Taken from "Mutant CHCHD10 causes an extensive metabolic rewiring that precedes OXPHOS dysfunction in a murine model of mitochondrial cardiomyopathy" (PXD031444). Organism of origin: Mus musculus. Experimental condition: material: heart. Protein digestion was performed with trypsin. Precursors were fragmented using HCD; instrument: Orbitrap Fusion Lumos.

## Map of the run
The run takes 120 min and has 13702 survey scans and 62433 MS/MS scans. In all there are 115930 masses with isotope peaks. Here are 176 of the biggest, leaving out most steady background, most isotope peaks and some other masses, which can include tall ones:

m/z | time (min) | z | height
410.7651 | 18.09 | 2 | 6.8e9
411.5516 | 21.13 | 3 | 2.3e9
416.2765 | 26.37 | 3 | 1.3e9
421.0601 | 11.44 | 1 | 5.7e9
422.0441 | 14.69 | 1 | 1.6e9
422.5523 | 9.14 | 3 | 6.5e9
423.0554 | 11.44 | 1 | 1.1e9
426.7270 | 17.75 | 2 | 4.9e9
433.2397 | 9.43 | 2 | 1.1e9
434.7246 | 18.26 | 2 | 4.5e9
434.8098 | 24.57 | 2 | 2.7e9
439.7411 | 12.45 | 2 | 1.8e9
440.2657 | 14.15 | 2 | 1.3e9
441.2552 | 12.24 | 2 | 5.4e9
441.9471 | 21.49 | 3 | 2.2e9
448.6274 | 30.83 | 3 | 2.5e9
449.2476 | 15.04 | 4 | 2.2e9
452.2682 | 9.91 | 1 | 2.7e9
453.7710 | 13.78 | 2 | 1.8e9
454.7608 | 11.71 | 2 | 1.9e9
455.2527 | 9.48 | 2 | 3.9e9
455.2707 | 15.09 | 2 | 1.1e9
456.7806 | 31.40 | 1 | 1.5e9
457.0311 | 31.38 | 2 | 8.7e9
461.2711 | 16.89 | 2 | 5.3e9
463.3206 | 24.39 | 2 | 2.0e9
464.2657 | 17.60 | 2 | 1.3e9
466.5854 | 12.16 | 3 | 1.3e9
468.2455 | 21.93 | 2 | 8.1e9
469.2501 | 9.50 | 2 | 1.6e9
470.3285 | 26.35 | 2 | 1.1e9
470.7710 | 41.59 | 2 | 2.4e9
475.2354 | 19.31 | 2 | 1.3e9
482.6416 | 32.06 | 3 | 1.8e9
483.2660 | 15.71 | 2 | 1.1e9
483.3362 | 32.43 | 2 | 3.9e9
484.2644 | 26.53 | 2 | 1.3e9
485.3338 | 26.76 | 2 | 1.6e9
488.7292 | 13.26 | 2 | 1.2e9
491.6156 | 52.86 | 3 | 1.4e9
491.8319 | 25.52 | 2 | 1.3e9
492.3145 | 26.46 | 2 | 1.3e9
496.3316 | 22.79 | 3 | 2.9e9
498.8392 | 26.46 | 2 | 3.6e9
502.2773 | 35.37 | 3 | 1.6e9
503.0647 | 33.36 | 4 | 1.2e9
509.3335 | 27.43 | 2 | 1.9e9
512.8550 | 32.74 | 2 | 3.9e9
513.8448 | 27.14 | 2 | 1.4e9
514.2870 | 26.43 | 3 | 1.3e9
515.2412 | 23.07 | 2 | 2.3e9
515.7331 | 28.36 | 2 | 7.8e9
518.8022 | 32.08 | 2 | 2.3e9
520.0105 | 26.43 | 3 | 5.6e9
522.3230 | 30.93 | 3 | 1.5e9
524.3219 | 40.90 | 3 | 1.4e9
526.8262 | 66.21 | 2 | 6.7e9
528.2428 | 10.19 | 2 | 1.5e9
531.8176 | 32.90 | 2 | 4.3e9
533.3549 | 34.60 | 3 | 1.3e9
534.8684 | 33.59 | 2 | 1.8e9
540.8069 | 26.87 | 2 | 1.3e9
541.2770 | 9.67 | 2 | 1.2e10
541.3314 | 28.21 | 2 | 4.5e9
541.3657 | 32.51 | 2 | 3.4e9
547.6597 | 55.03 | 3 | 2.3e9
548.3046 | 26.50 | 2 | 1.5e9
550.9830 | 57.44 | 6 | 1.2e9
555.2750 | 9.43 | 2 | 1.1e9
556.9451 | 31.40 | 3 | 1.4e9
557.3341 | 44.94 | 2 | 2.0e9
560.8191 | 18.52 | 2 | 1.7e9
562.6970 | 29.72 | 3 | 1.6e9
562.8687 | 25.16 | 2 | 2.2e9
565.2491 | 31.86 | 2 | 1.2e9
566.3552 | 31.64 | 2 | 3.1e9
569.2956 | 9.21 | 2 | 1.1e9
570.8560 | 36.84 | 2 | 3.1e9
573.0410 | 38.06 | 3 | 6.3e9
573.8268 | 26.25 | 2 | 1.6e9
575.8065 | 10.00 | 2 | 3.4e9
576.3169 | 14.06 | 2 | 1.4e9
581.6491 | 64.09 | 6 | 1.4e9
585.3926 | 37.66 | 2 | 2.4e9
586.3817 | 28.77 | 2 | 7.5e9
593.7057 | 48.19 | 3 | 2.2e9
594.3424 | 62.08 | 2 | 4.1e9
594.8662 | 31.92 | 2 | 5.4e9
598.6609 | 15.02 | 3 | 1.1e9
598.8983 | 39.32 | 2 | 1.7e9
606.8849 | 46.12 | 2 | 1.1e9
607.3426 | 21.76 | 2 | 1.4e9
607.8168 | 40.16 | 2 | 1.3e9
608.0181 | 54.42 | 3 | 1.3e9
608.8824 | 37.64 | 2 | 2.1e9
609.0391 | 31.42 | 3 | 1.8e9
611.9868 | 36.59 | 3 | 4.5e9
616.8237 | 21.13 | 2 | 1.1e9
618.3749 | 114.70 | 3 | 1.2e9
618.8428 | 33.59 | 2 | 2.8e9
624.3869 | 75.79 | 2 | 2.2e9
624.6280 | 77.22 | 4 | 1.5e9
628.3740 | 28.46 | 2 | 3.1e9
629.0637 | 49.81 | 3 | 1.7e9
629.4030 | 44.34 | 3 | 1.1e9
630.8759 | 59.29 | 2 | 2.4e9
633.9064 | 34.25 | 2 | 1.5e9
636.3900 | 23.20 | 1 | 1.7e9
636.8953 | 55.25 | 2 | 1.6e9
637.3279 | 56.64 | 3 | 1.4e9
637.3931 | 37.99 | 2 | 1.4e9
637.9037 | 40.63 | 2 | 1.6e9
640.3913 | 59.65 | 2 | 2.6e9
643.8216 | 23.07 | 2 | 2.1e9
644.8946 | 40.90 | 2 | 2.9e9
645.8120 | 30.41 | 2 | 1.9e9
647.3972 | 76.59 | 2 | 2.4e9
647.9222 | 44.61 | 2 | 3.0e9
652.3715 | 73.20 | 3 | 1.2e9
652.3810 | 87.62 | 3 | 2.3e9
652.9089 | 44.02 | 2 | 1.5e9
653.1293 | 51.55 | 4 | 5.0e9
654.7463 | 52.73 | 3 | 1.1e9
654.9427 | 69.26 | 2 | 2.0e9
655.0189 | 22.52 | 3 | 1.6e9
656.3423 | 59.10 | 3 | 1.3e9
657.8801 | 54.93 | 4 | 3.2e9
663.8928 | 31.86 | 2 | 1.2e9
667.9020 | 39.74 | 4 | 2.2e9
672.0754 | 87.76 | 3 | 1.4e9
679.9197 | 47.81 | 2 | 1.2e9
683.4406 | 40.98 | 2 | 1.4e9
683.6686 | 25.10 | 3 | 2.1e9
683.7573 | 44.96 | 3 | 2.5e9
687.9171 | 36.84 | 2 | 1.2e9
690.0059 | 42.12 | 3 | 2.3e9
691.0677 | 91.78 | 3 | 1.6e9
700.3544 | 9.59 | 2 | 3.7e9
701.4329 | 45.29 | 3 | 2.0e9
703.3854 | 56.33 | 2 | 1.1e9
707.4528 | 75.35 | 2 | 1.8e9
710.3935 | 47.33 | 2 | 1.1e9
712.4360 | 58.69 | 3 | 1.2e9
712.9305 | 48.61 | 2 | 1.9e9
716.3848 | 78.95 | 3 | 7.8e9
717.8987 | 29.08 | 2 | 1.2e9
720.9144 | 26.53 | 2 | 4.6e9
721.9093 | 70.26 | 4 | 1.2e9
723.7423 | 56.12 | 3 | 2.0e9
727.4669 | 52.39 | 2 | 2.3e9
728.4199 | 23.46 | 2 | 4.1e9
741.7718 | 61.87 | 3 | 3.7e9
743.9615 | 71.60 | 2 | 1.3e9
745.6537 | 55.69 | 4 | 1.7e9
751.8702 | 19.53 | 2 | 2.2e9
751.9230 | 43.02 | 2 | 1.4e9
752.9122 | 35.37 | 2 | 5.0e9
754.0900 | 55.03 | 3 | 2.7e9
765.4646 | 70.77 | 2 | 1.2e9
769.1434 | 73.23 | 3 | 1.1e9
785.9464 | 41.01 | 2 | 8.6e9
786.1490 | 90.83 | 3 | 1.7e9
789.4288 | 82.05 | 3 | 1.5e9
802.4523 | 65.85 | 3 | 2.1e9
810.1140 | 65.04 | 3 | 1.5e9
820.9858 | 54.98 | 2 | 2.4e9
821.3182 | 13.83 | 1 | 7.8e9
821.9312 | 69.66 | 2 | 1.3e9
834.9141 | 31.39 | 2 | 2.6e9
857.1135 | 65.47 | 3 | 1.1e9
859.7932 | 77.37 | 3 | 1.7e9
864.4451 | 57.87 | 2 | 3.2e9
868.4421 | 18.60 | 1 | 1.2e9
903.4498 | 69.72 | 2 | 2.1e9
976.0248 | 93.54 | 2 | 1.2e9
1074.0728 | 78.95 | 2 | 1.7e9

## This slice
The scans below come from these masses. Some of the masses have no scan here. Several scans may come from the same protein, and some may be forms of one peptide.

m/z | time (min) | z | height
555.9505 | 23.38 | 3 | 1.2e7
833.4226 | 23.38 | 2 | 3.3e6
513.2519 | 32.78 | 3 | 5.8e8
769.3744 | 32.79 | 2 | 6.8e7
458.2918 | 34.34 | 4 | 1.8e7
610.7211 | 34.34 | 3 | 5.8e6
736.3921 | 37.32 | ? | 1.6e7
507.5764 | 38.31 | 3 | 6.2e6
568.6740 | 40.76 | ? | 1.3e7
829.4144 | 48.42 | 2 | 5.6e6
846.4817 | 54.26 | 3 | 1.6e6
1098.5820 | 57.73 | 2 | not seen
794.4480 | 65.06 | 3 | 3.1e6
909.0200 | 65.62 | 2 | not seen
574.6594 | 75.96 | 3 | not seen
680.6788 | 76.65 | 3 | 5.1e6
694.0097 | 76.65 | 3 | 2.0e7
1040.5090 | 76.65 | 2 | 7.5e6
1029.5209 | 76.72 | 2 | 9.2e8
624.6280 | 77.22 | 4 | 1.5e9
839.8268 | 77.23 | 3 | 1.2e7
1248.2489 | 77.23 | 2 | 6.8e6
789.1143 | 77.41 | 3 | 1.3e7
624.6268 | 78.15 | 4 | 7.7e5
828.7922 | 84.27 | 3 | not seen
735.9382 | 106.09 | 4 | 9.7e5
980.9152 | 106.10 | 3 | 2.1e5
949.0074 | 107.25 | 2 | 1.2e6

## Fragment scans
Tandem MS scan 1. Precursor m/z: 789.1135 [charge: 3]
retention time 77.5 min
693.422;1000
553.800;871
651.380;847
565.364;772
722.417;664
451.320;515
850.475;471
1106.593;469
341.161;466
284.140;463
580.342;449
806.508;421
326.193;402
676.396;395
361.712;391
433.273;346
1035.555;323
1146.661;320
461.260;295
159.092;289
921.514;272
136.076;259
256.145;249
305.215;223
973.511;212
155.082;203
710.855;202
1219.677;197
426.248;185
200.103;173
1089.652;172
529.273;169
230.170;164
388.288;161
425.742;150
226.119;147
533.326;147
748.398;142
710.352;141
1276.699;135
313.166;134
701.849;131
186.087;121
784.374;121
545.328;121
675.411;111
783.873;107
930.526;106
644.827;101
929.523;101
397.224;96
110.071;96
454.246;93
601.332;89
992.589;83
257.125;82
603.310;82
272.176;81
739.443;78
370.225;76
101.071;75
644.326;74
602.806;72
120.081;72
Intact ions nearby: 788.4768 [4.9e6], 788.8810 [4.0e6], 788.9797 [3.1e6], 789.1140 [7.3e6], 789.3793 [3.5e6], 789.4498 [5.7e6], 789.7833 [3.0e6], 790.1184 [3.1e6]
Peak identities: y3 at 693.422; b3 at 651.380; y2 at 565.364; b4 at 722.417; y1 at 451.320; b5 at 850.475; b8 at 1106.593; int GPW at 341.161; int PW at 284.140; b2 at 580.342; y4 at 806.508; y3-NH3 at 676.396; b1 at 433.273; b7 at 1035.555; y7 at 1146.661; imm W at 159.092; b6 at 921.514; int PW-CO at 256.145; intact tag at 305.215; int GP at 155.082; b9 at 1219.677; int AQ at 200.103; b10 at 1276.699; int AN at 186.087; y6^2 at 545.328; y3-H2O at 675.411; int PWI at 397.224; int IGPW at 454.246; y5 at 992.589; int ANA at 257.125; imm Q at 101.071; imm F at 120.081
Top candidate: [TMTpro]-QFAAQANAIGPWIQNK[TMTpro]
Confidence: near certain, 99%
Source protein: Alpha-actinin-2 (Actn2, Q9JI91)

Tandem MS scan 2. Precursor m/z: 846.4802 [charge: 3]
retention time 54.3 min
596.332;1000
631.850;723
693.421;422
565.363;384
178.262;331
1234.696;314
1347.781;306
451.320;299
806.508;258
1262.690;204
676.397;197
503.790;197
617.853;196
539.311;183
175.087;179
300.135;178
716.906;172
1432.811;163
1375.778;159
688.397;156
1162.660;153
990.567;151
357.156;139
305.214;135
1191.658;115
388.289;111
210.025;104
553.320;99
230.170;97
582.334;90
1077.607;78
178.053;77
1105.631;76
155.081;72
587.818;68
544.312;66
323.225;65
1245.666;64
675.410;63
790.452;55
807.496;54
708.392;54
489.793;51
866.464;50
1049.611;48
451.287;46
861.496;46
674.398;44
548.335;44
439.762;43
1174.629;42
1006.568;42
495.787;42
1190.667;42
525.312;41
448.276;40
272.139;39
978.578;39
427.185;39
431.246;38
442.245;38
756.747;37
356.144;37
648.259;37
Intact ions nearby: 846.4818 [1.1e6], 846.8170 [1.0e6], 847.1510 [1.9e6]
Against scan 1, the neutral mass is about 172.10 Da heavier. The peaks in common include scan 1's y1, y2, y3 and y4.
Peak identities: b8^2 at 596.332; b9^2 at 631.850; y3 at 693.421; y2 at 565.363; a9 at 1234.696; a10 at 1347.781; y1 at 451.320; y4 at 806.508; b9 at 1262.690; y3-NH3 at 676.397; b6^2 at 503.790; b7^2 at 539.311; int PW[Oxidation] at 300.135; b11^2 at 716.906; b11 at 1432.811; b10 at 1375.778; b10^2 at 688.397; y7 at 1162.660; int GPW[Oxidation] at 357.156; intact tag at 305.214; b8 at 1191.658; y6^2 at 553.320; b7 at 1077.607; y6 at 1105.631; int GP at 155.081; b8-NH3^2 at 587.818; b9-NH3 at 1245.666; y3-H2O at 675.410; b4-NH3 at 790.452; b11-NH3^2 at 708.392; b13^2 at 866.464; a7 at 1049.611; b5-NH3 at 861.496; y2-NH3 at 548.335; b5^2 at 439.762; b8-NH3 at 1174.629; b6 at 1006.568; int PW[Oxidation]-CO at 272.139; a6 at 978.578; b5-NH3^2 at 431.246
Top candidate: [TMTpro]-RQFAAQANAIGPW[Oxidation]IQNK[TMTpro]
Confidence: toss-up, 60%
Other candidates: [TMTpro]-RQFAAQANAIGP[Oxidation]WIQNK[TMTpro] [long shot, 15%]; another sequence or form [long shot, 25%]
Source protein: Alpha-actinin-2 (Actn2, Q9JI91), if the peptide is right

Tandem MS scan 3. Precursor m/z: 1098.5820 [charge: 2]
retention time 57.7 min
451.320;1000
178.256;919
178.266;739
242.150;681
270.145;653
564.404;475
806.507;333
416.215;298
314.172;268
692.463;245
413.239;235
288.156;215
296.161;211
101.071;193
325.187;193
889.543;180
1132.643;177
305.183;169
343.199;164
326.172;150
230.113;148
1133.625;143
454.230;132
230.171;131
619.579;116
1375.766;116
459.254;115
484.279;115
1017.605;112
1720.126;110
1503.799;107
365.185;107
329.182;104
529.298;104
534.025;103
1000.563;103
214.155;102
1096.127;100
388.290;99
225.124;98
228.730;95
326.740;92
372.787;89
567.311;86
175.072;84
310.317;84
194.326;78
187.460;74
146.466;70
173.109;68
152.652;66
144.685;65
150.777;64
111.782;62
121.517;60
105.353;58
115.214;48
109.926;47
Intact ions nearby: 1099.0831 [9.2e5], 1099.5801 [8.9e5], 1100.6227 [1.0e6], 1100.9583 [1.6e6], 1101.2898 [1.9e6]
Peak identities: y1 at 451.320; int GAL at 242.150; b3-H2O at 270.145; y2 at 564.404; y4 at 806.507; b4 at 416.215; int ALE at 314.172; y3 at 692.463; b3 at 288.156; int ALE-H2O at 296.161; imm Q at 101.071; int QIT-H2O at 325.187; y5-CH4SO at 889.543; int QIT at 343.199; int TGA at 230.113; y6-CH4SO at 1017.605; int SIQ at 329.182; b5 at 529.298; b2 at 175.072
Top candidate: SSIQITGALEDQM[Oxidation]NQLK[TMTpro]
Confidence: near certain, 99%
Source protein: Alpha-actinin-2 (Actn2, Q9JI91)

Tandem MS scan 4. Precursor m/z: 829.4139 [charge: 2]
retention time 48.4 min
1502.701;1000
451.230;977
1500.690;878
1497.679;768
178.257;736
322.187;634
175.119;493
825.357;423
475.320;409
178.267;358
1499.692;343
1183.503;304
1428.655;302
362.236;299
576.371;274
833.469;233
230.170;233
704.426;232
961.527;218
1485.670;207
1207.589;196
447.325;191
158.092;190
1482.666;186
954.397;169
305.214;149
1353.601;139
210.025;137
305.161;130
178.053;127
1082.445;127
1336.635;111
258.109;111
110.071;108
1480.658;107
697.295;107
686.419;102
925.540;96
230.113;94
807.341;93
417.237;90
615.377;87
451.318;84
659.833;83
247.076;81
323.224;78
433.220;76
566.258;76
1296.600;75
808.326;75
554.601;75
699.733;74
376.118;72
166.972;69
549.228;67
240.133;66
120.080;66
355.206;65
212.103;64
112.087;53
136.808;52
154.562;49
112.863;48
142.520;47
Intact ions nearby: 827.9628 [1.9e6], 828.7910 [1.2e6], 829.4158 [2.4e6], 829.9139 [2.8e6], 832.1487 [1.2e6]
Peak identities: y3 at 451.230; y2 at 322.187; y1 at 175.119; y6 at 825.357; b2 at 475.320; y9 at 1183.503; b1 at 362.236; b3 at 576.371; b5 at 833.469; b4 at 704.426; b6 at 961.527; b8 at 1207.589; a2 at 447.325; y1-NH3 at 158.092; y7 at 954.397; intact tag at 305.214; y2-NH3 at 305.161; b9 at 1336.635; int QE at 258.109; y5 at 697.295; b4-H2O at 686.419; int TQ at 230.113; y6-H2O at 807.341; int MN[Deamidated] at 247.076; y3-H2O at 433.220; y4 at 566.258; y10 at 1296.600; y6-NH3 at 808.326; int MN[Deamidated]E at 376.118; y4-NH3 at 549.228; imm F at 120.080; int TQ-H2O at 212.103; imm R-NH3 at 112.087
Top candidate: [TMTpro]-GITQEQMN[Deamidated]EFR
Confidence: near certain, 99%
Source protein: Alpha-actinin-2 (Actn2, Q9JI91)

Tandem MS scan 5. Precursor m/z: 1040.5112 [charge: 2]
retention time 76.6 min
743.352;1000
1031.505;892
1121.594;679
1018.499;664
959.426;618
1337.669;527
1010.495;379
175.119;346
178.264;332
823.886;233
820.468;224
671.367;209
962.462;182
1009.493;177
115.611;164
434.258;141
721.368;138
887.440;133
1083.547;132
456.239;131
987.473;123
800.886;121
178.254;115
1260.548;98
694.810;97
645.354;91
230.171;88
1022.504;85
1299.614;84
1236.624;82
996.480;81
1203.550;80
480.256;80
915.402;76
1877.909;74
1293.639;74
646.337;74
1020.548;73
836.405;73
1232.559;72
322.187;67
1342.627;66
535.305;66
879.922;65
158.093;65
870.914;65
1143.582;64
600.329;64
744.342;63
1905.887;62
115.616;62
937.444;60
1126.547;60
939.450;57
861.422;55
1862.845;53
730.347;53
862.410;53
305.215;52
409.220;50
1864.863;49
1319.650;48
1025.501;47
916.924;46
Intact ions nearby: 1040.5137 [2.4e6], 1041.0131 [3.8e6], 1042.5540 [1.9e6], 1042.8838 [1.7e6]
Peak identities: none
Top candidate: unassigned

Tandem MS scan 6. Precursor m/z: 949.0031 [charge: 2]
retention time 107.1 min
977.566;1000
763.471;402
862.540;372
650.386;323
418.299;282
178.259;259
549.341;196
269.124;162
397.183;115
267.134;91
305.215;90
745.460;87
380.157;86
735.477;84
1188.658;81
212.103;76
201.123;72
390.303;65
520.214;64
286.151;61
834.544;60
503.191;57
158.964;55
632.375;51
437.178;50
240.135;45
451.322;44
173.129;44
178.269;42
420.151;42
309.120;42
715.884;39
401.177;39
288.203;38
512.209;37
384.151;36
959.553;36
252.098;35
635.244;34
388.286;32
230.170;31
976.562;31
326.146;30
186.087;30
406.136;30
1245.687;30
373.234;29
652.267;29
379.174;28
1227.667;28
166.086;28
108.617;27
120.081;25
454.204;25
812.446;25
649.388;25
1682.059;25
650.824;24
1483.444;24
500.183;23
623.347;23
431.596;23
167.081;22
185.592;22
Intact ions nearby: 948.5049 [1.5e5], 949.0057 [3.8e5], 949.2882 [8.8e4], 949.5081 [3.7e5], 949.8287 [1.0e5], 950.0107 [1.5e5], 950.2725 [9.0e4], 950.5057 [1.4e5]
Peak identities: b6 at 977.566; b4 at 763.471; b5 at 862.540; b3 at 650.386; b1 at 418.299; b2 at 549.341; int PNG at 269.124; int PNGQ at 397.183; y2 at 267.134; intact tag at 305.215; b4-H2O at 745.460; a4 at 735.477; b8 at 1188.658; int PN at 212.103; int TV at 201.123; a1 at 390.303; a5 at 834.544; b3-H2O at 632.375; int TV-CO at 173.129; int DPNG at 384.151; b6-H2O at 959.553; int GQ at 186.087; b9 at 1245.687; b9-H2O at 1227.667; y1 at 166.086; imm F at 120.081; int PNGQG at 454.204
Top candidate: [TMTpro]-IMTLVDPNGQGTVTF
Confidence: very likely, 90%
Source protein: Alpha-actinin-2 (Actn2, Q9JI91)

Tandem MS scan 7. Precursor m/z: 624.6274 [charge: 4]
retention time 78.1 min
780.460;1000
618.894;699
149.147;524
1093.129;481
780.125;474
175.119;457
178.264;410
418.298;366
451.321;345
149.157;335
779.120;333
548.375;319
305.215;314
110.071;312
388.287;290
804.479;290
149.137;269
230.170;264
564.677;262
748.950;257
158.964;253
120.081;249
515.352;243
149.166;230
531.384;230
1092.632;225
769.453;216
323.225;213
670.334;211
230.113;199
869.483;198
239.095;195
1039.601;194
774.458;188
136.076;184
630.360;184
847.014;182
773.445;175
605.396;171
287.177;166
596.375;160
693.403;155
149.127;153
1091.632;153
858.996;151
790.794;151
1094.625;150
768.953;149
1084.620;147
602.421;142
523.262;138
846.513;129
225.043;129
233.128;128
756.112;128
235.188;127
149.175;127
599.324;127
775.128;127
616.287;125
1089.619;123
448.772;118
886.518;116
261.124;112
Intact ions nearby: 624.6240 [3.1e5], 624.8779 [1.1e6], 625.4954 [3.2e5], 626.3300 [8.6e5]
Peak identities: b6^2 at 618.894; y1 at 175.119; b1 at 418.298; intact tag at 305.215; b5 at 804.479; y11^3 at 564.677; b8^2 at 748.950; b2 at 531.384; y7-NH3 at 869.483; y15^2 at 1039.601; b15^3 at 774.458; imm Y at 136.076; y10^2 at 630.360; y11^2 13C at 847.014; y4^2 at 287.177; y15^3 at 693.403; b3 at 602.421; y11^2 at 846.513; y7 at 886.518
Top candidate: [TMTpro]-ILASDK[TMTpro]PYILAEELRR
Confidence: near certain, 99%
Source protein: Alpha-actinin-2 (Actn2, Q9JI91)

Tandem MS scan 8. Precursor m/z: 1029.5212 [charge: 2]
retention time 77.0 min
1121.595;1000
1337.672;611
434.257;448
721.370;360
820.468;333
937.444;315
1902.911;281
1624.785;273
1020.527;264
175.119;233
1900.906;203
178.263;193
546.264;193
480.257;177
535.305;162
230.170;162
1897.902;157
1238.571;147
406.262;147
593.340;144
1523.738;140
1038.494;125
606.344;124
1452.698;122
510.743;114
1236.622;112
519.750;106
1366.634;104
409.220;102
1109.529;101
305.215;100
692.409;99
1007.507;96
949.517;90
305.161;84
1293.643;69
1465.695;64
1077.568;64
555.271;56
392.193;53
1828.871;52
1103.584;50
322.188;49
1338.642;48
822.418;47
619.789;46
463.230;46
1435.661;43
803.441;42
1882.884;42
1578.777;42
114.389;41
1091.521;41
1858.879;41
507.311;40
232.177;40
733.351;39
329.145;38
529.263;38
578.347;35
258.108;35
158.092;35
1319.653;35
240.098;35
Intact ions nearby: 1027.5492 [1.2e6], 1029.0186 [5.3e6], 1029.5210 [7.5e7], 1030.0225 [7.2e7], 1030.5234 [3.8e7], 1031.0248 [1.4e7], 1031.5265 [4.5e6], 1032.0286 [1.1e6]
Peak identities: y10 at 1121.595; y12 at 1337.672; b1 at 434.257; b4 at 721.370; y7 at 820.468; b6 at 937.444; y15 at 1624.785; y1 at 175.119; y4 at 480.257; b2 at 535.305; b9 at 1238.571; a1 at 406.262; y5 at 593.340; y14 at 1523.738; b7 at 1038.494; b3 at 606.344; y13 at 1452.698; y11 at 1236.622; b10 at 1366.634; y3 at 409.220; b8 at 1109.529; intact tag at 305.215; y6 at 692.409; y8 at 949.517; y2-NH3 at 305.161; b11 at 1465.695; y3-NH3 at 392.193; y10-H2O at 1103.584; y2 at 322.188; a10 at 1338.642; b5 at 822.418; y4-NH3 at 463.230; y13-NH3 at 1435.661; y7-NH3 at 803.441; b12 at 1578.777; b8-H2O at 1091.521; a2 at 507.311; int AEQ at 329.145; a3 at 578.347; int EQ at 258.108; y1-NH3 at 158.092; y12-H2O at 1319.653; int EQ-H2O at 240.098
Top candidate: [TMTpro]-ETADTDTAEQVIASFR
Confidence: near certain, 99%
Source protein: Alpha-actinin-2 (Actn2, Q9JI91)

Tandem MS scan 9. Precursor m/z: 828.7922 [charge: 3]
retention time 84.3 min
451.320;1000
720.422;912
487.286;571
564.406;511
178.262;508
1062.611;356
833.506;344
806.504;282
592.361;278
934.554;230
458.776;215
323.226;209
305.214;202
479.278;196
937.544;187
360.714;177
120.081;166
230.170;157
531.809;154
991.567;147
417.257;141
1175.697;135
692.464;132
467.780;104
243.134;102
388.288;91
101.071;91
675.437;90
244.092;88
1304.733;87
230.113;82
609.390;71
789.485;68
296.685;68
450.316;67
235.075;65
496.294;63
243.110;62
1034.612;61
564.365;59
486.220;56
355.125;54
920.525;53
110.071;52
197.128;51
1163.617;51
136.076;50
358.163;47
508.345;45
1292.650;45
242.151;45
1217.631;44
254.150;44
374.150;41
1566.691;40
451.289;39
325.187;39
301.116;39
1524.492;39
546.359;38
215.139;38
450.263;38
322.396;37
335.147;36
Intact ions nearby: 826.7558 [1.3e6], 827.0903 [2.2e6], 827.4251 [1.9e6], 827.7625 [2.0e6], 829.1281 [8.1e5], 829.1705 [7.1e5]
Compared with scan 3, this peptide measures about 288.21 Da heavier. Recurring here: that scan's y1, y2, y3 and y4.
Peak identities: y1 at 451.320; b4 at 720.422; y2 at 564.406; b8 at 1062.611; b5 at 833.506; y4 at 806.504; b3 at 592.361; b6 at 934.554; intact tag at 305.214; b2 at 479.278; y5 at 937.544; b7 at 991.567; b9 at 1175.697; y3 at 692.464; int LE at 243.134; imm Q at 101.071; y3-NH3 at 675.437; int DQ at 244.092; b10 at 1304.733; int TGA at 230.113; y4-NH3 at 789.485; int NQ at 243.110; a8 at 1034.612; a3 at 564.365; int LEDQ at 486.220; y5-NH3 at 920.525; int IT-H2O at 197.128; y7-NH3 at 1163.617; int LED at 358.163; y8-NH3 at 1292.650; int IQ at 242.151; int QMN at 374.150; a2 at 451.289; int IT at 215.139
Top candidate: [TMTpro]-SSIQITGALEDQMNQLK[TMTpro]
Confidence: near certain, 99%
Source protein: Alpha-actinin-2 (Actn2, Q9JI91)

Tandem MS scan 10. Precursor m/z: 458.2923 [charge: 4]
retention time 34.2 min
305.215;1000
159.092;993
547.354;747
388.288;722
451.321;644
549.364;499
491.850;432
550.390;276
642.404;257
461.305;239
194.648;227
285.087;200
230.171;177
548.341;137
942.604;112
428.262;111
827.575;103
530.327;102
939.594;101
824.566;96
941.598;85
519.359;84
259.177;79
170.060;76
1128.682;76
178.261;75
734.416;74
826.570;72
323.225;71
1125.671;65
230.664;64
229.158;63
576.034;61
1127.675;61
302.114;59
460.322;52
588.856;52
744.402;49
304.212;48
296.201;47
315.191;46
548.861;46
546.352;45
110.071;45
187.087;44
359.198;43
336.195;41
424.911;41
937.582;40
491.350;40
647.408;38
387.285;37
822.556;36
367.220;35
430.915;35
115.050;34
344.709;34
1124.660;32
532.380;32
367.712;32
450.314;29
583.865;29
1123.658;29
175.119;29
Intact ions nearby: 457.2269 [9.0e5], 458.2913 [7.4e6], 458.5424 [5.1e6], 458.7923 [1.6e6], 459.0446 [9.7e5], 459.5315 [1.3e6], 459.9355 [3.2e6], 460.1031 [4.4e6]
Peak identities: intact tag at 305.215; imm W at 159.092; b2 at 547.354; y1 at 451.321; y4^2 at 549.364; y3^2 at 491.850; y2 at 550.390; y5^2 at 642.404; int DK[TMTpro] at 548.341; b2-NH3 at 530.327; a2 at 519.359; int K[TMTpro]WD at 734.416; int WD at 302.114; int DK[TMTpro]V at 647.408; b3^2 at 367.220; y2-H2O at 532.380
Top candidate: NK[TMTpro]WDK[TMTpro]VK[TMTpro]
Confidence: near certain, 99%
Source protein: Alpha-actinin-2 (Actn2, Q9JI91)

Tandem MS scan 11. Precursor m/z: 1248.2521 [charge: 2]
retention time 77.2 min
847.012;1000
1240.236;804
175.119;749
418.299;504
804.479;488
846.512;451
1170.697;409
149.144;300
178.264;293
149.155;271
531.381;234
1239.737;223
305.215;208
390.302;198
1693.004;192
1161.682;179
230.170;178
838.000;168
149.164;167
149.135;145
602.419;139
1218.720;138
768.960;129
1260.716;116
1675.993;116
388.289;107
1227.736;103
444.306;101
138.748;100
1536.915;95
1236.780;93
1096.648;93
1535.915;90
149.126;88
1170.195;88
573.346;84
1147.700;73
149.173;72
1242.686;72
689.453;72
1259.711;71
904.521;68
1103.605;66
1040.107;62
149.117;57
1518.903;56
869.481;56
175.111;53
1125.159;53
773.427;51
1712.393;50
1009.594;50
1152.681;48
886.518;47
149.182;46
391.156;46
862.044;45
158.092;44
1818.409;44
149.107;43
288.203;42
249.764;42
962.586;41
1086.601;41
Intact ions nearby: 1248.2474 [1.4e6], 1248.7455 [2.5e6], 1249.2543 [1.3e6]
Same neutral mass as scan 7, in a different charge state. Shared peaks include scan 7's b1, b2, b3, b5, y1, y7 and y11^2.
Peak identities: y1 at 175.119; b1 at 418.299; b5 at 804.479; y11^2 at 846.512; b2 at 531.381; parent-NH3^2 at 1239.737; intact tag at 305.215; a1 at 390.302; y11-NH3^2 at 838.000; b3 at 602.419; y3 at 444.306; b6 at 1236.780; y4 at 573.346; y10-NH3 at 1242.686; b4 at 689.453; y10 at 1259.711; y7-NH3 at 869.481; y6 at 773.427; b15-NH3^2 at 1152.681; y7 at 886.518; b10^2 at 862.044; y1-NH3 at 158.092
Top candidate: [TMTpro]-ILASDK[TMTpro]PYILAEELRR
Confidence: near certain, 99%
Source protein: Alpha-actinin-2 (Actn2, Q9JI91)

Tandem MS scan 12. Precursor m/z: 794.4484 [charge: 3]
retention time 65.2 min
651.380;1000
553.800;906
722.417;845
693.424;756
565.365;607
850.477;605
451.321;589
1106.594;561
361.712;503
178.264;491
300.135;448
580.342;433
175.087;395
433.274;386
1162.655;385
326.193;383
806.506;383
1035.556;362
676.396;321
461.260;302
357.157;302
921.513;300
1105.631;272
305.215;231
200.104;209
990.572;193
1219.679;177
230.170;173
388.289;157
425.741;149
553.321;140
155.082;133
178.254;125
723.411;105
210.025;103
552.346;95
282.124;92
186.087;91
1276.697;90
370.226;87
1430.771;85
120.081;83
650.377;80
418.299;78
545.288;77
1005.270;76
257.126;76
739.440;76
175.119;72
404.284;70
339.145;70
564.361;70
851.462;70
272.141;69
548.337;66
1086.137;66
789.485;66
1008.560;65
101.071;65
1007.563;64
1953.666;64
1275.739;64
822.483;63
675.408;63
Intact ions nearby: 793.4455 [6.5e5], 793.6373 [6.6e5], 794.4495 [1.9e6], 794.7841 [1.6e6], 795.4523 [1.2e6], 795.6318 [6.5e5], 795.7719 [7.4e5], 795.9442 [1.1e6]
Against scan 1, the neutral mass is about 16.00 Da heavier. The peaks in common include that scan's b7, b8, b9, b10, y1, y2, y3 and y4. Shifted by that mass, divided by the ion's charge: scan 1's y6^2 to 553.321, y7 to 1162.655.
Peak identities: b3 at 651.380; b4 at 722.417; y3 at 693.424; y2 at 565.365; b5 at 850.477; y1 at 451.321; b8 at 1106.594; int PW[Oxidation] at 300.135; b2 at 580.342; b1 at 433.274; y7 at 1162.655; y4 at 806.506; b7 at 1035.556; y3-NH3 at 676.396; int GPW[Oxidation] at 357.157; b6 at 921.513; y6 at 1105.631; intact tag at 305.215; int AQ at 200.104; b9 at 1219.679; y6^2 at 553.321; int GP at 155.082; a2 at 552.346; int AN at 186.087; b10 at 1276.697; imm F at 120.081; int ANA at 257.126; int PW[Oxidation]-CO at 272.141; y2-NH3 at 548.337; y4-NH3 at 789.485; a7 13C at 1008.560; imm Q at 101.071; a7 at 1007.563; y8 at 1275.739; a5 at 822.483; y3-H2O at 675.408
Top candidate: [TMTpro]-QFAAQANAIGPW[Oxidation]IQNK[TMTpro]
Confidence: likely, 65%
Other candidates: [TMTpro]-QFAAQANAIGP[Oxidation]WIQNK[TMTpro] [long shot, 10%]; another sequence or form [long shot, 25%]
Source protein: Alpha-actinin-2 (Actn2, Q9JI91), if the peptide is right

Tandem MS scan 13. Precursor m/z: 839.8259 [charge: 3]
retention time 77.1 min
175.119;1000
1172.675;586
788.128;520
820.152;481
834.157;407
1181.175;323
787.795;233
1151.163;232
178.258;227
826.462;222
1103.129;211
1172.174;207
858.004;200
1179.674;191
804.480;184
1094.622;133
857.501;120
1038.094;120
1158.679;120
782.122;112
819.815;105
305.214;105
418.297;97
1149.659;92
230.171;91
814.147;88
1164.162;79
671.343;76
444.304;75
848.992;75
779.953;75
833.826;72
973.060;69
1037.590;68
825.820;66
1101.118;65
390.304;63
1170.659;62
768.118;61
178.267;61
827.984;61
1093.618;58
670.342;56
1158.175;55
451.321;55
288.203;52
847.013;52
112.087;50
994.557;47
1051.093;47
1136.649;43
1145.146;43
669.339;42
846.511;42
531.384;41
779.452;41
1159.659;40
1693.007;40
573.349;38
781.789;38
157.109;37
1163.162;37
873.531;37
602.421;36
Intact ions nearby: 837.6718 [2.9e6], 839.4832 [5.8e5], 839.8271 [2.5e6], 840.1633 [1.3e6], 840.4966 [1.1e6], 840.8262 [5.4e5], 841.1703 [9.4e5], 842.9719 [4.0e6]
Peak identities: y1 at 175.119; parent-NH3^3 at 834.157; b5 at 826.462; b15^2 at 1172.174; b13^2 13C at 1038.094; intact tag at 305.214; b1 at 418.297; y3 at 444.304; parent-H2O^3 at 833.826; b12^2 at 973.060; b13^2 at 1037.590; a1 at 390.304; y11^2 13C at 847.013; imm R-NH3 at 112.087; y11^2 at 846.511; b2 at 531.384; y4 at 573.349; y1-H2O at 157.109; b15-H2O^2 at 1163.162; b3 at 602.421
Top candidate: [TMTpro]-ILASDK[TMTpro]PYILAEELRR and a sodium ion in place of a proton (+21.982 Da), position not fixed by the fragments
Confidence: toss-up, 40%
Other candidates: another sequence or form [toss-up, 60%]
Source protein: Alpha-actinin-2 (Actn2, Q9JI91), if the peptide is right

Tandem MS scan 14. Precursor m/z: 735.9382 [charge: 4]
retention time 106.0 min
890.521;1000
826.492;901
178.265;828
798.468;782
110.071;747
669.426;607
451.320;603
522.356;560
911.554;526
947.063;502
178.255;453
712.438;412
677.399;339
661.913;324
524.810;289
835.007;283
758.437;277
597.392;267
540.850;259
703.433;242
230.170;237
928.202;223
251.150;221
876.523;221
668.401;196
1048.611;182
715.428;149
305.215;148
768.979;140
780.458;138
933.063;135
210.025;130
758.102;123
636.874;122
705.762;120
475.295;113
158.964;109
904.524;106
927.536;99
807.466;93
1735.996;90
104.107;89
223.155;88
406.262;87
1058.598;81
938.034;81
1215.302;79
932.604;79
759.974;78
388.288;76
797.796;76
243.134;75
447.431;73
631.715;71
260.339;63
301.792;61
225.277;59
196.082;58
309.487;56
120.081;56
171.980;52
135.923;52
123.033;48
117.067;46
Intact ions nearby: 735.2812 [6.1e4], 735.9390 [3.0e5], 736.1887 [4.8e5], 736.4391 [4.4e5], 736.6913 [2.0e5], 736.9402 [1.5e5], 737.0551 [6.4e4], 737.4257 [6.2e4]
Peak identities: b10^2 at 890.521; b9^2 at 826.492; y4 at 798.468; imm H at 110.071; y3 at 669.426; y1 at 451.320; y2 at 522.356; y5 at 911.554; b11^2 at 947.063; b7^2 at 712.438; b12^3 at 677.399; b6^2 at 661.913; y6^2 at 524.810; b14^3 13C at 758.437; b5^2 at 597.392; b4^2 at 540.850; b7-H2O^2 at 703.433; int LH at 251.150; y6 at 1048.611; intact tag at 305.215; b8^2 at 768.979; y4-H2O at 780.458; b14^3 at 758.102; y8-NH3^2 at 636.874; int LH-CO at 223.155; b1 at 406.262; b8-H2O^2 at 759.974; int LE at 243.134; imm F at 120.081
Top candidate: [TMTpro]-TEK[TMTpro]LLETIDQLHLEFAK[TMTpro]
Confidence: near certain, 99%
Source protein: Alpha-actinin-2 (Actn2, Q9JI91)

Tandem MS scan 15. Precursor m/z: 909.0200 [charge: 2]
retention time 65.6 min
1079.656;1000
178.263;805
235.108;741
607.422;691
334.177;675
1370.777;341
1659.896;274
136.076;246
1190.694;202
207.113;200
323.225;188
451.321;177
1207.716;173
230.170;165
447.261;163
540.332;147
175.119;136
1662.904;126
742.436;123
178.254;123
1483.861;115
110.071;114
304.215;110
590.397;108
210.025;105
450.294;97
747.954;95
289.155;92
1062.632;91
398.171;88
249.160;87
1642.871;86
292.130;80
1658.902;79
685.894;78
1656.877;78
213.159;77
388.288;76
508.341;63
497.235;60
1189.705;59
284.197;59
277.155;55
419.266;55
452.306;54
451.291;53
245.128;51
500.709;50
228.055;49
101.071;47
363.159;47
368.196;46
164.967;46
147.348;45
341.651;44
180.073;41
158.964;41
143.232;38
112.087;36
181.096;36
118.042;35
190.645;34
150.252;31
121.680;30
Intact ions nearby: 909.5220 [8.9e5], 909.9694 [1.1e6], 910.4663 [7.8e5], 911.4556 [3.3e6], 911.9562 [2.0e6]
Peak identities: y6 at 1079.656; b2 at 235.108; y2 at 607.422; b3 at 334.177; y8 at 1370.777; imm Y at 136.076; y7-NH3 at 1190.694; a2 at 207.113; y7 at 1207.716; b4 at 447.261; y6^2 at 540.332; y1 at 175.119; y9^2 at 742.436; y9 at 1483.861; y2-NH3 at 590.397; y6-NH3 at 1062.632; int LY-CO at 249.160; int YQ at 292.130; y8^2 at 685.894; int VL at 213.159; y7-H2O at 1189.705; int AVL at 284.197; int LY at 277.155; a4 at 419.266; imm Q at 101.071; imm R-NH3 at 112.087
Top candidate: YAVLYQPLFDK[TMTpro]R
Confidence: near certain, 99%
Source protein: Nucleosome assembly protein 1-like 1 (Nap1l1, P28656)

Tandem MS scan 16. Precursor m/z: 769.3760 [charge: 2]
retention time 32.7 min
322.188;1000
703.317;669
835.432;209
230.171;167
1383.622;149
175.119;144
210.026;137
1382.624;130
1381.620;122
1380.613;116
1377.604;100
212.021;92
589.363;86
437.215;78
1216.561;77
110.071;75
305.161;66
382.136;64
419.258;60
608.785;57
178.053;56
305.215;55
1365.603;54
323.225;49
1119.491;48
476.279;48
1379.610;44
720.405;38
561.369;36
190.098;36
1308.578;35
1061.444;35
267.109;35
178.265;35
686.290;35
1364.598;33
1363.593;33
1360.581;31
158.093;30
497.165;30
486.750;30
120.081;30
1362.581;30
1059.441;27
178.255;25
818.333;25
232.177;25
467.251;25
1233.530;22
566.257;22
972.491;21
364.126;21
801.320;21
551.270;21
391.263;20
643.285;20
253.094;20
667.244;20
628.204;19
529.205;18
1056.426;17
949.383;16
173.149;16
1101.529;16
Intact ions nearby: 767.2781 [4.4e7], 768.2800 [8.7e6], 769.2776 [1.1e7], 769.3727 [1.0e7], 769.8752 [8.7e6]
Peak identities: y2 at 322.188; y5 at 703.317; b5 at 835.432; y1 at 175.119; b3 at 589.363; y3 at 437.215; b8 at 1216.561; imm H at 110.071; y2-NH3 at 305.161; int DHE at 382.136; b1 at 419.258; b8^2 at 608.785; intact tag at 305.215; y9 at 1119.491; b2 at 476.279; b4 at 720.405; a3 at 561.369; int HE at 267.109; y5-NH3 at 686.290; y1-NH3 at 158.093; int DHED at 497.165; b6^2 at 486.750; imm F at 120.081; y4 at 566.257; b6 at 972.491; int DHE-H2O at 364.126; y6-NH3 at 801.320; b7^2 at 551.270; a1 at 391.263; int DH at 253.094; int HEDF at 529.205; y7 at 949.383; b7 at 1101.529
Top candidate: [TMTpro]-NGLMDHEDFR
Confidence: near certain, 99%
Source protein: Alpha-actinin-2 (Actn2, Q9JI91)

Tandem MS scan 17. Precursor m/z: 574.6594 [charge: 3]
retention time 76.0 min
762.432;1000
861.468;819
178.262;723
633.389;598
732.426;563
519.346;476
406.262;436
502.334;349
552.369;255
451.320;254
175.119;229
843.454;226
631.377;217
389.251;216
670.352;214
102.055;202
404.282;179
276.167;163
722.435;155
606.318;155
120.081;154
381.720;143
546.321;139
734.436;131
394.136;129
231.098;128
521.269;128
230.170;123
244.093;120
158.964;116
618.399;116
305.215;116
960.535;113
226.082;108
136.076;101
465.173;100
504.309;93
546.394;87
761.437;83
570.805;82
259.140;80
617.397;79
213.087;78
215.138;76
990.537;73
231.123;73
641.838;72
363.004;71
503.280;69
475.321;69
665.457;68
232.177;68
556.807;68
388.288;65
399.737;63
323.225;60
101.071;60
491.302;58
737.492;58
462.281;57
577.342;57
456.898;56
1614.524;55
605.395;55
Peak identities: b4 at 762.432; y7 at 861.468; b3 at 633.389; y6 at 732.426; b2 at 519.346; b1 at 406.262; y4 at 502.334; y1 at 175.119; y7-H2O at 843.454; y5 at 631.377; y3 at 389.251; imm E at 102.055; y2 at 276.167; a4 at 734.436; int ET at 231.098; int NE at 244.093; intact tag at 305.215; y8 at 960.535; int NE-H2O at 226.082; y2-NH3 at 259.140; int ET-H2O at 213.087; int LT at 215.138; b6 at 990.537; a3 at 605.395
Top candidate: [TMTpro]-TINEVETQ[Deamidated]ILTR
Confidence: near certain, 99%
Source protein: Alpha-actinin-2 (Actn2, Q9JI91)

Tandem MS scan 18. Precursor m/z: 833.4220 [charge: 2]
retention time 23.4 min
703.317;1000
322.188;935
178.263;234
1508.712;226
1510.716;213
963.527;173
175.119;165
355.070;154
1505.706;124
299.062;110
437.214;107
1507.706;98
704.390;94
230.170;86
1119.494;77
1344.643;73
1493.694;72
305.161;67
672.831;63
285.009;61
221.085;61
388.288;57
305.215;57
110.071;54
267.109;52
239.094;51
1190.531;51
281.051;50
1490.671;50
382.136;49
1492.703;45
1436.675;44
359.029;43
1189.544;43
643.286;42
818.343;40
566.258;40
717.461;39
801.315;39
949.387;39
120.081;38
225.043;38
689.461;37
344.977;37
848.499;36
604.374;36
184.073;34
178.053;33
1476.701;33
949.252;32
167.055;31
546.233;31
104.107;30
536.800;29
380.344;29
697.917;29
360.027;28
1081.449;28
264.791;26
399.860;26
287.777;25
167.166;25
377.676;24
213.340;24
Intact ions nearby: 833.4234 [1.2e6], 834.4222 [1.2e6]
Relative to scan 16, the neutral mass is about 128.09 Da heavier. The peaks in common include that scan's y1, y2, y3, y4, y5, y7 and y9. Shifted by that mass, divided by the ion's charge: scan 16's b2 to 604.374 (b3 here), b3 to 717.461 (b4 here), b4 to 848.499 (b5 here), b5 to 963.527 (b6 here), b8^2 to 672.831 (b9^2 here).
Peak identities: y5 at 703.317; y2 at 322.188; b6 at 963.527; y1 at 175.119; y3 at 437.214; y9 at 1119.494; y2-NH3 at 305.161; b9^2 at 672.831; intact tag at 305.215; imm H at 110.071; int HE at 267.109; int DHE at 382.136; y6 at 818.343; y4 at 566.258; b4 at 717.461; y6-NH3 at 801.315; y7 at 949.387; imm F at 120.081; a4 at 689.461; b5 at 848.499; b3 at 604.374
Top candidate: [TMTpro]-KNGLMDHEDFR
Confidence: toss-up, 55%
Other candidates: K[TMTpro]NGLMDHEDFR [toss-up, 40%]
Source protein: Alpha-actinin-2 (Actn2, Q9JI91)

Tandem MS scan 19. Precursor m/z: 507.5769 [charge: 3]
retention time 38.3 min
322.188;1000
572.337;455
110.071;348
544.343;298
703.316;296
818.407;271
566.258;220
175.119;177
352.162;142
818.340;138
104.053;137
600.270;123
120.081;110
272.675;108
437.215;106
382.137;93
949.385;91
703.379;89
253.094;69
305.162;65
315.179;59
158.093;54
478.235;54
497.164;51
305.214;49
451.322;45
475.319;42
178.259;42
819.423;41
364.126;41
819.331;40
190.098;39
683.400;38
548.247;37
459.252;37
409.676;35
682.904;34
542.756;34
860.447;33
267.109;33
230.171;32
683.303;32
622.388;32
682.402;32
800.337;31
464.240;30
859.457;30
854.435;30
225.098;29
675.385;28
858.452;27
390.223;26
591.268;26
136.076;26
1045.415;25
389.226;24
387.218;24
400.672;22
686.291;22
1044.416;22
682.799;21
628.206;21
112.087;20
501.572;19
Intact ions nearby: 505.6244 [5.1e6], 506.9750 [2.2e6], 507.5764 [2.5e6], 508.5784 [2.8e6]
Against scan 16, the neutral mass is about 17.03 Da lighter. Recurring here: that scan's y1, y2, y3, y4, y5 and y7. Moved by the same mass, divided by the ion's charge: scan 16's b2 to 459.252, b3 to 572.337, b4 to 703.379, b5 to 818.407, b6^2 to 478.235.
Peak identities: y2 at 322.188; b3 at 572.337; imm H at 110.071; a3 at 544.343; y5 at 703.316; b5 at 818.407; y4 at 566.258; y1 at 175.119; y5^2 at 352.162; y6 at 818.340; imm M at 104.053; b8^2 at 600.270; imm F at 120.081; y3 at 437.215; int DHE at 382.137; y7 at 949.385; b4 at 703.379; int DH at 253.094; y2-NH3 at 305.162; y1-NH3 at 158.093; b6^2 at 478.235; int DHED at 497.164; intact tag at 305.214; int DHE-H2O at 364.126; y4-H2O at 548.247; b2 at 459.252; y6^2 at 409.676; b7^2 at 542.756; int HE at 267.109; y6-H2O at 800.337; int DH-CO at 225.098; a4 at 675.385; b8-H2O^2 at 591.268; y6-H2O^2 at 400.672; y5-NH3 at 686.291; imm R-NH3 at 112.087; parent-H2O^3 at 501.572
Top candidate: [TMTpro]-N[Ammonia-loss]GLMDHEDFR
Confidence: likely, 75%
Other candidates: another sequence or form [long shot, 25%]
Source protein: Alpha-actinin-2 (Actn2, Q9JI91), if the peptide is right

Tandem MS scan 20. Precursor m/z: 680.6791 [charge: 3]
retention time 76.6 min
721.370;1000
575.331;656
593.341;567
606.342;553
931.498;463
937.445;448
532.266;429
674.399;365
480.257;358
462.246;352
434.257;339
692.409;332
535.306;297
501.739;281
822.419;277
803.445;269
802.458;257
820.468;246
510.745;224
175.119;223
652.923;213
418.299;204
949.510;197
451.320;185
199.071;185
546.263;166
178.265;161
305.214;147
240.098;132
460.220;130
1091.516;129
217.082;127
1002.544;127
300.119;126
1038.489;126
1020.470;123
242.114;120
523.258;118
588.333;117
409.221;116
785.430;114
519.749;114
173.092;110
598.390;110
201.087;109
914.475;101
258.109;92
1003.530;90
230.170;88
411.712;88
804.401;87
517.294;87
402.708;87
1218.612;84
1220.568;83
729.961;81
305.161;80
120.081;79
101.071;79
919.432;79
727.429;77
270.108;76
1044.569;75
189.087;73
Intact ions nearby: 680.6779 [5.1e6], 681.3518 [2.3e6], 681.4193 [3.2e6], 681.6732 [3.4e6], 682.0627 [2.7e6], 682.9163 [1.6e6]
Peak identities: none
Top candidate: unassigned

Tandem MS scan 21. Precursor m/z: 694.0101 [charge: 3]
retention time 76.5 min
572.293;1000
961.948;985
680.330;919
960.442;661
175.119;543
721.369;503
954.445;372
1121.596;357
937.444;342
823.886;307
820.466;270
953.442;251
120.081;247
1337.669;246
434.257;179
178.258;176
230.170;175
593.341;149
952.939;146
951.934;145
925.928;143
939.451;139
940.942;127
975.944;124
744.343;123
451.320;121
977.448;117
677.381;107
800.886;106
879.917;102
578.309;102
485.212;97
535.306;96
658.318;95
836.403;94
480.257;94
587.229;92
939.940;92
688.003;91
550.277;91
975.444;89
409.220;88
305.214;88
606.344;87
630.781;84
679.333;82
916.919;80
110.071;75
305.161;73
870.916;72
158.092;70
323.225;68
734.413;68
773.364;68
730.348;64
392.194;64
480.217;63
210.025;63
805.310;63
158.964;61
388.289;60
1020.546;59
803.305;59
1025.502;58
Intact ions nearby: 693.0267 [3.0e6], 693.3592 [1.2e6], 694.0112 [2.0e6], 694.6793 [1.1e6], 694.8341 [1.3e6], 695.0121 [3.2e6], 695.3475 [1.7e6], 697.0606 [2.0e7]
Relative to scan 8, this peptide measures about 21.98 Da heavier. Recurring here: that scan's b3, b4, y1, y3, y4, y5, y7 and y10.
Peak identities: y12^2 at 680.330; y1 at 175.119; b4 at 721.369; y10 at 1121.596; y15^2 at 823.886; y7 at 820.466; imm F at 120.081; b1 at 434.257; y5 at 593.341; b2 at 535.306; y4 at 480.257; parent-H2O^3 at 688.003; y3 at 409.220; intact tag at 305.214; b3 at 606.344; y2-NH3 at 305.161; y1-NH3 at 158.092; y14^2 at 773.364; y3-NH3 at 392.194; y9 at 1020.546
Top candidate: [TMTpro]-ETADTDTAEQVIASFR, carrying a sodium ion in place of a proton (+21.982 Da) at an undetermined site
Confidence: very likely, 90%
Source protein: Alpha-actinin-2 (Actn2, Q9JI91)

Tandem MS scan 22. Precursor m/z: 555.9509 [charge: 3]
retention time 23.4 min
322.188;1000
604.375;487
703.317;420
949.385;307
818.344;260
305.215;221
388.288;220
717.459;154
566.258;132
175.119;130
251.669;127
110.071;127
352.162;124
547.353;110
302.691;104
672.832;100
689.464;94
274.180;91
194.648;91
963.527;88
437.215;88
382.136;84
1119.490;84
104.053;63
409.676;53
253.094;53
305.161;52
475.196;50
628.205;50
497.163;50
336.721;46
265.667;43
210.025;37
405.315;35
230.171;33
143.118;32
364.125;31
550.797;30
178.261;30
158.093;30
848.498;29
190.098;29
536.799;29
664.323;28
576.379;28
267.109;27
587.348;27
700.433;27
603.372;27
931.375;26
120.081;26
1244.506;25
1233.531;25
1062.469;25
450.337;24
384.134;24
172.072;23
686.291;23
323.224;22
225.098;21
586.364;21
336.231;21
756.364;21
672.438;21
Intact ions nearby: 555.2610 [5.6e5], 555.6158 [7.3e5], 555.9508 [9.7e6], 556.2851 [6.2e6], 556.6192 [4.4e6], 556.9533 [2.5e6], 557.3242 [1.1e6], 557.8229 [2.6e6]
Compared with scan 16, the neutral mass is about 128.09 Da heavier. The peaks in common include scan 16's y1, y2, y3, y4, y5, y7 and y9. Shifted by that mass: that scan's b1 to 547.353 (b2 here), b2 to 604.375 (b3 here), b3 to 717.459 (b4 here), b4 to 848.498 (b5 here), b5 to 963.527 (b6 here).
Peak identities: y2 at 322.188; b3 at 604.375; y5 at 703.317; y7 at 949.385; y6 at 818.344; intact tag at 305.215; b4 at 717.459; y4 at 566.258; y1 at 175.119; imm H at 110.071; y5^2 at 352.162; b2 at 547.353; b3^2 at 302.691; b9^2 at 672.832; a4 at 689.464; b2^2 at 274.180; b6 at 963.527; y3 at 437.215; int DHE at 382.136; y9 at 1119.490; imm M at 104.053; y6^2 at 409.676; int DH at 253.094; y2-NH3 at 305.161; y7^2 at 475.196; int DHED at 497.163; b2-NH3^2 at 265.667; a1 at 405.315; int DHE-H2O at 364.125; b7^2 at 550.797; y1-NH3 at 158.093; b5 at 848.498; b9-NH3^2 at 664.323; a3 at 576.379; int HE at 267.109; b3-NH3 at 587.348; b4-NH3 at 700.433; y7-H2O at 931.375; imm F at 120.081; y10 at 1233.531; y8 at 1062.469; int MDH at 384.134; int NG at 172.072; y5-NH3 at 686.291; int DH-CO at 225.098; b3-H2O at 586.364
Top candidate: [TMTpro]-KNGLMDHEDFR
Confidence: toss-up, 60%
Other candidates: K[TMTpro]NGLMDHEDFR [long shot, 35%]
Source protein: Alpha-actinin-2 (Actn2, Q9JI91)

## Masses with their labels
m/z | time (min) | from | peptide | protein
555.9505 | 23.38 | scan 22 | [TMTpro]-KNGLMDHEDFR (site uncertain) | Actn2
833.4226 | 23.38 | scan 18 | [TMTpro]-KNGLMDHEDFR (site uncertain) | Actn2
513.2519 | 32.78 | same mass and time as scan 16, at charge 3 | [TMTpro]-NGLMDHEDFR | Actn2
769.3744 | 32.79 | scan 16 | [TMTpro]-NGLMDHEDFR | Actn2
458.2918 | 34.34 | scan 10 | NK[TMTpro]WDK[TMTpro]VK[TMTpro] | Actn2
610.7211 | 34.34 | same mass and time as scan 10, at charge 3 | NK[TMTpro]WDK[TMTpro]VK[TMTpro] | Actn2
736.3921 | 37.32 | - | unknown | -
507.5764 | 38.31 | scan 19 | [TMTpro]-N[Ammonia-loss]GLMDHEDFR (uncertain) | Actn2, if the peptide is right
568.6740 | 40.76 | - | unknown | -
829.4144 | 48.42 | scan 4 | [TMTpro]-GITQEQMN[Deamidated]EFR | Actn2
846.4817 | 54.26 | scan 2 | [TMTpro]-RQFAAQANAIGPW[Oxidation]IQNK[TMTpro] (uncertain) | Actn2, if the peptide is right
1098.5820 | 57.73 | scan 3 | SSIQITGALEDQM[Oxidation]NQLK[TMTpro] | Actn2
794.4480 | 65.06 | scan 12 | [TMTpro]-QFAAQANAIGPW[Oxidation]IQNK[TMTpro] (uncertain) | Actn2, if the peptide is right
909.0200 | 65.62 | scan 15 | YAVLYQPLFDK[TMTpro]R | Nap1l1
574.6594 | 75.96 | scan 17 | [TMTpro]-TINEVETQ[Deamidated]ILTR | Actn2
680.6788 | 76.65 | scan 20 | unknown | -
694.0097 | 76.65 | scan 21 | [TMTpro]-ETADTDTAEQVIASFR, carrying a sodium ion in place of a proton (+21.982 Da) at an undetermined site | Actn2
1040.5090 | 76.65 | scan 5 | unknown | -
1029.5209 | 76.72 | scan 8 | [TMTpro]-ETADTDTAEQVIASFR | Actn2
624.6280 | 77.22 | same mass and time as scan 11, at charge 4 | [TMTpro]-ILASDK[TMTpro]PYILAEELRR | Actn2
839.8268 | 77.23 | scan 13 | [TMTpro]-ILASDK[TMTpro]PYILAEELRR, carrying a sodium ion in place of a proton (+21.982 Da) at an undetermined site (only a guess) | Actn2, if the peptide is right
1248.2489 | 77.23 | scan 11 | [TMTpro]-ILASDK[TMTpro]PYILAEELRR | Actn2
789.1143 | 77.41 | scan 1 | [TMTpro]-QFAAQANAIGPWIQNK[TMTpro] | Actn2
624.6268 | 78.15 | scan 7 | [TMTpro]-ILASDK[TMTpro]PYILAEELRR | Actn2
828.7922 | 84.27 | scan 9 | [TMTpro]-SSIQITGALEDQMNQLK[TMTpro] | Actn2
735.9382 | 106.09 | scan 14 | [TMTpro]-TEK[TMTpro]LLETIDQLHLEFAK[TMTpro] | Actn2
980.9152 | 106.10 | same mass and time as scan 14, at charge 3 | [TMTpro]-TEK[TMTpro]LLETIDQLHLEFAK[TMTpro] | Actn2
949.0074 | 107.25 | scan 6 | [TMTpro]-IMTLVDPNGQGTVTF | Actn2

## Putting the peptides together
- Scans 1, 3, 4, 6, 7, 8, 9, 10, 11, 14, 16, 17, 18, 21 and 22: 11 peptides of Alpha-actinin-2 (Actn2, Q9JI91). These scans cover residues 507-523, 609-615, 641-656, 663-679, 734-745, 749-759, 769-779, 797-811 and 821-852 of its 894 residues. Scans 2, 12, 13 and 19 may belong here too.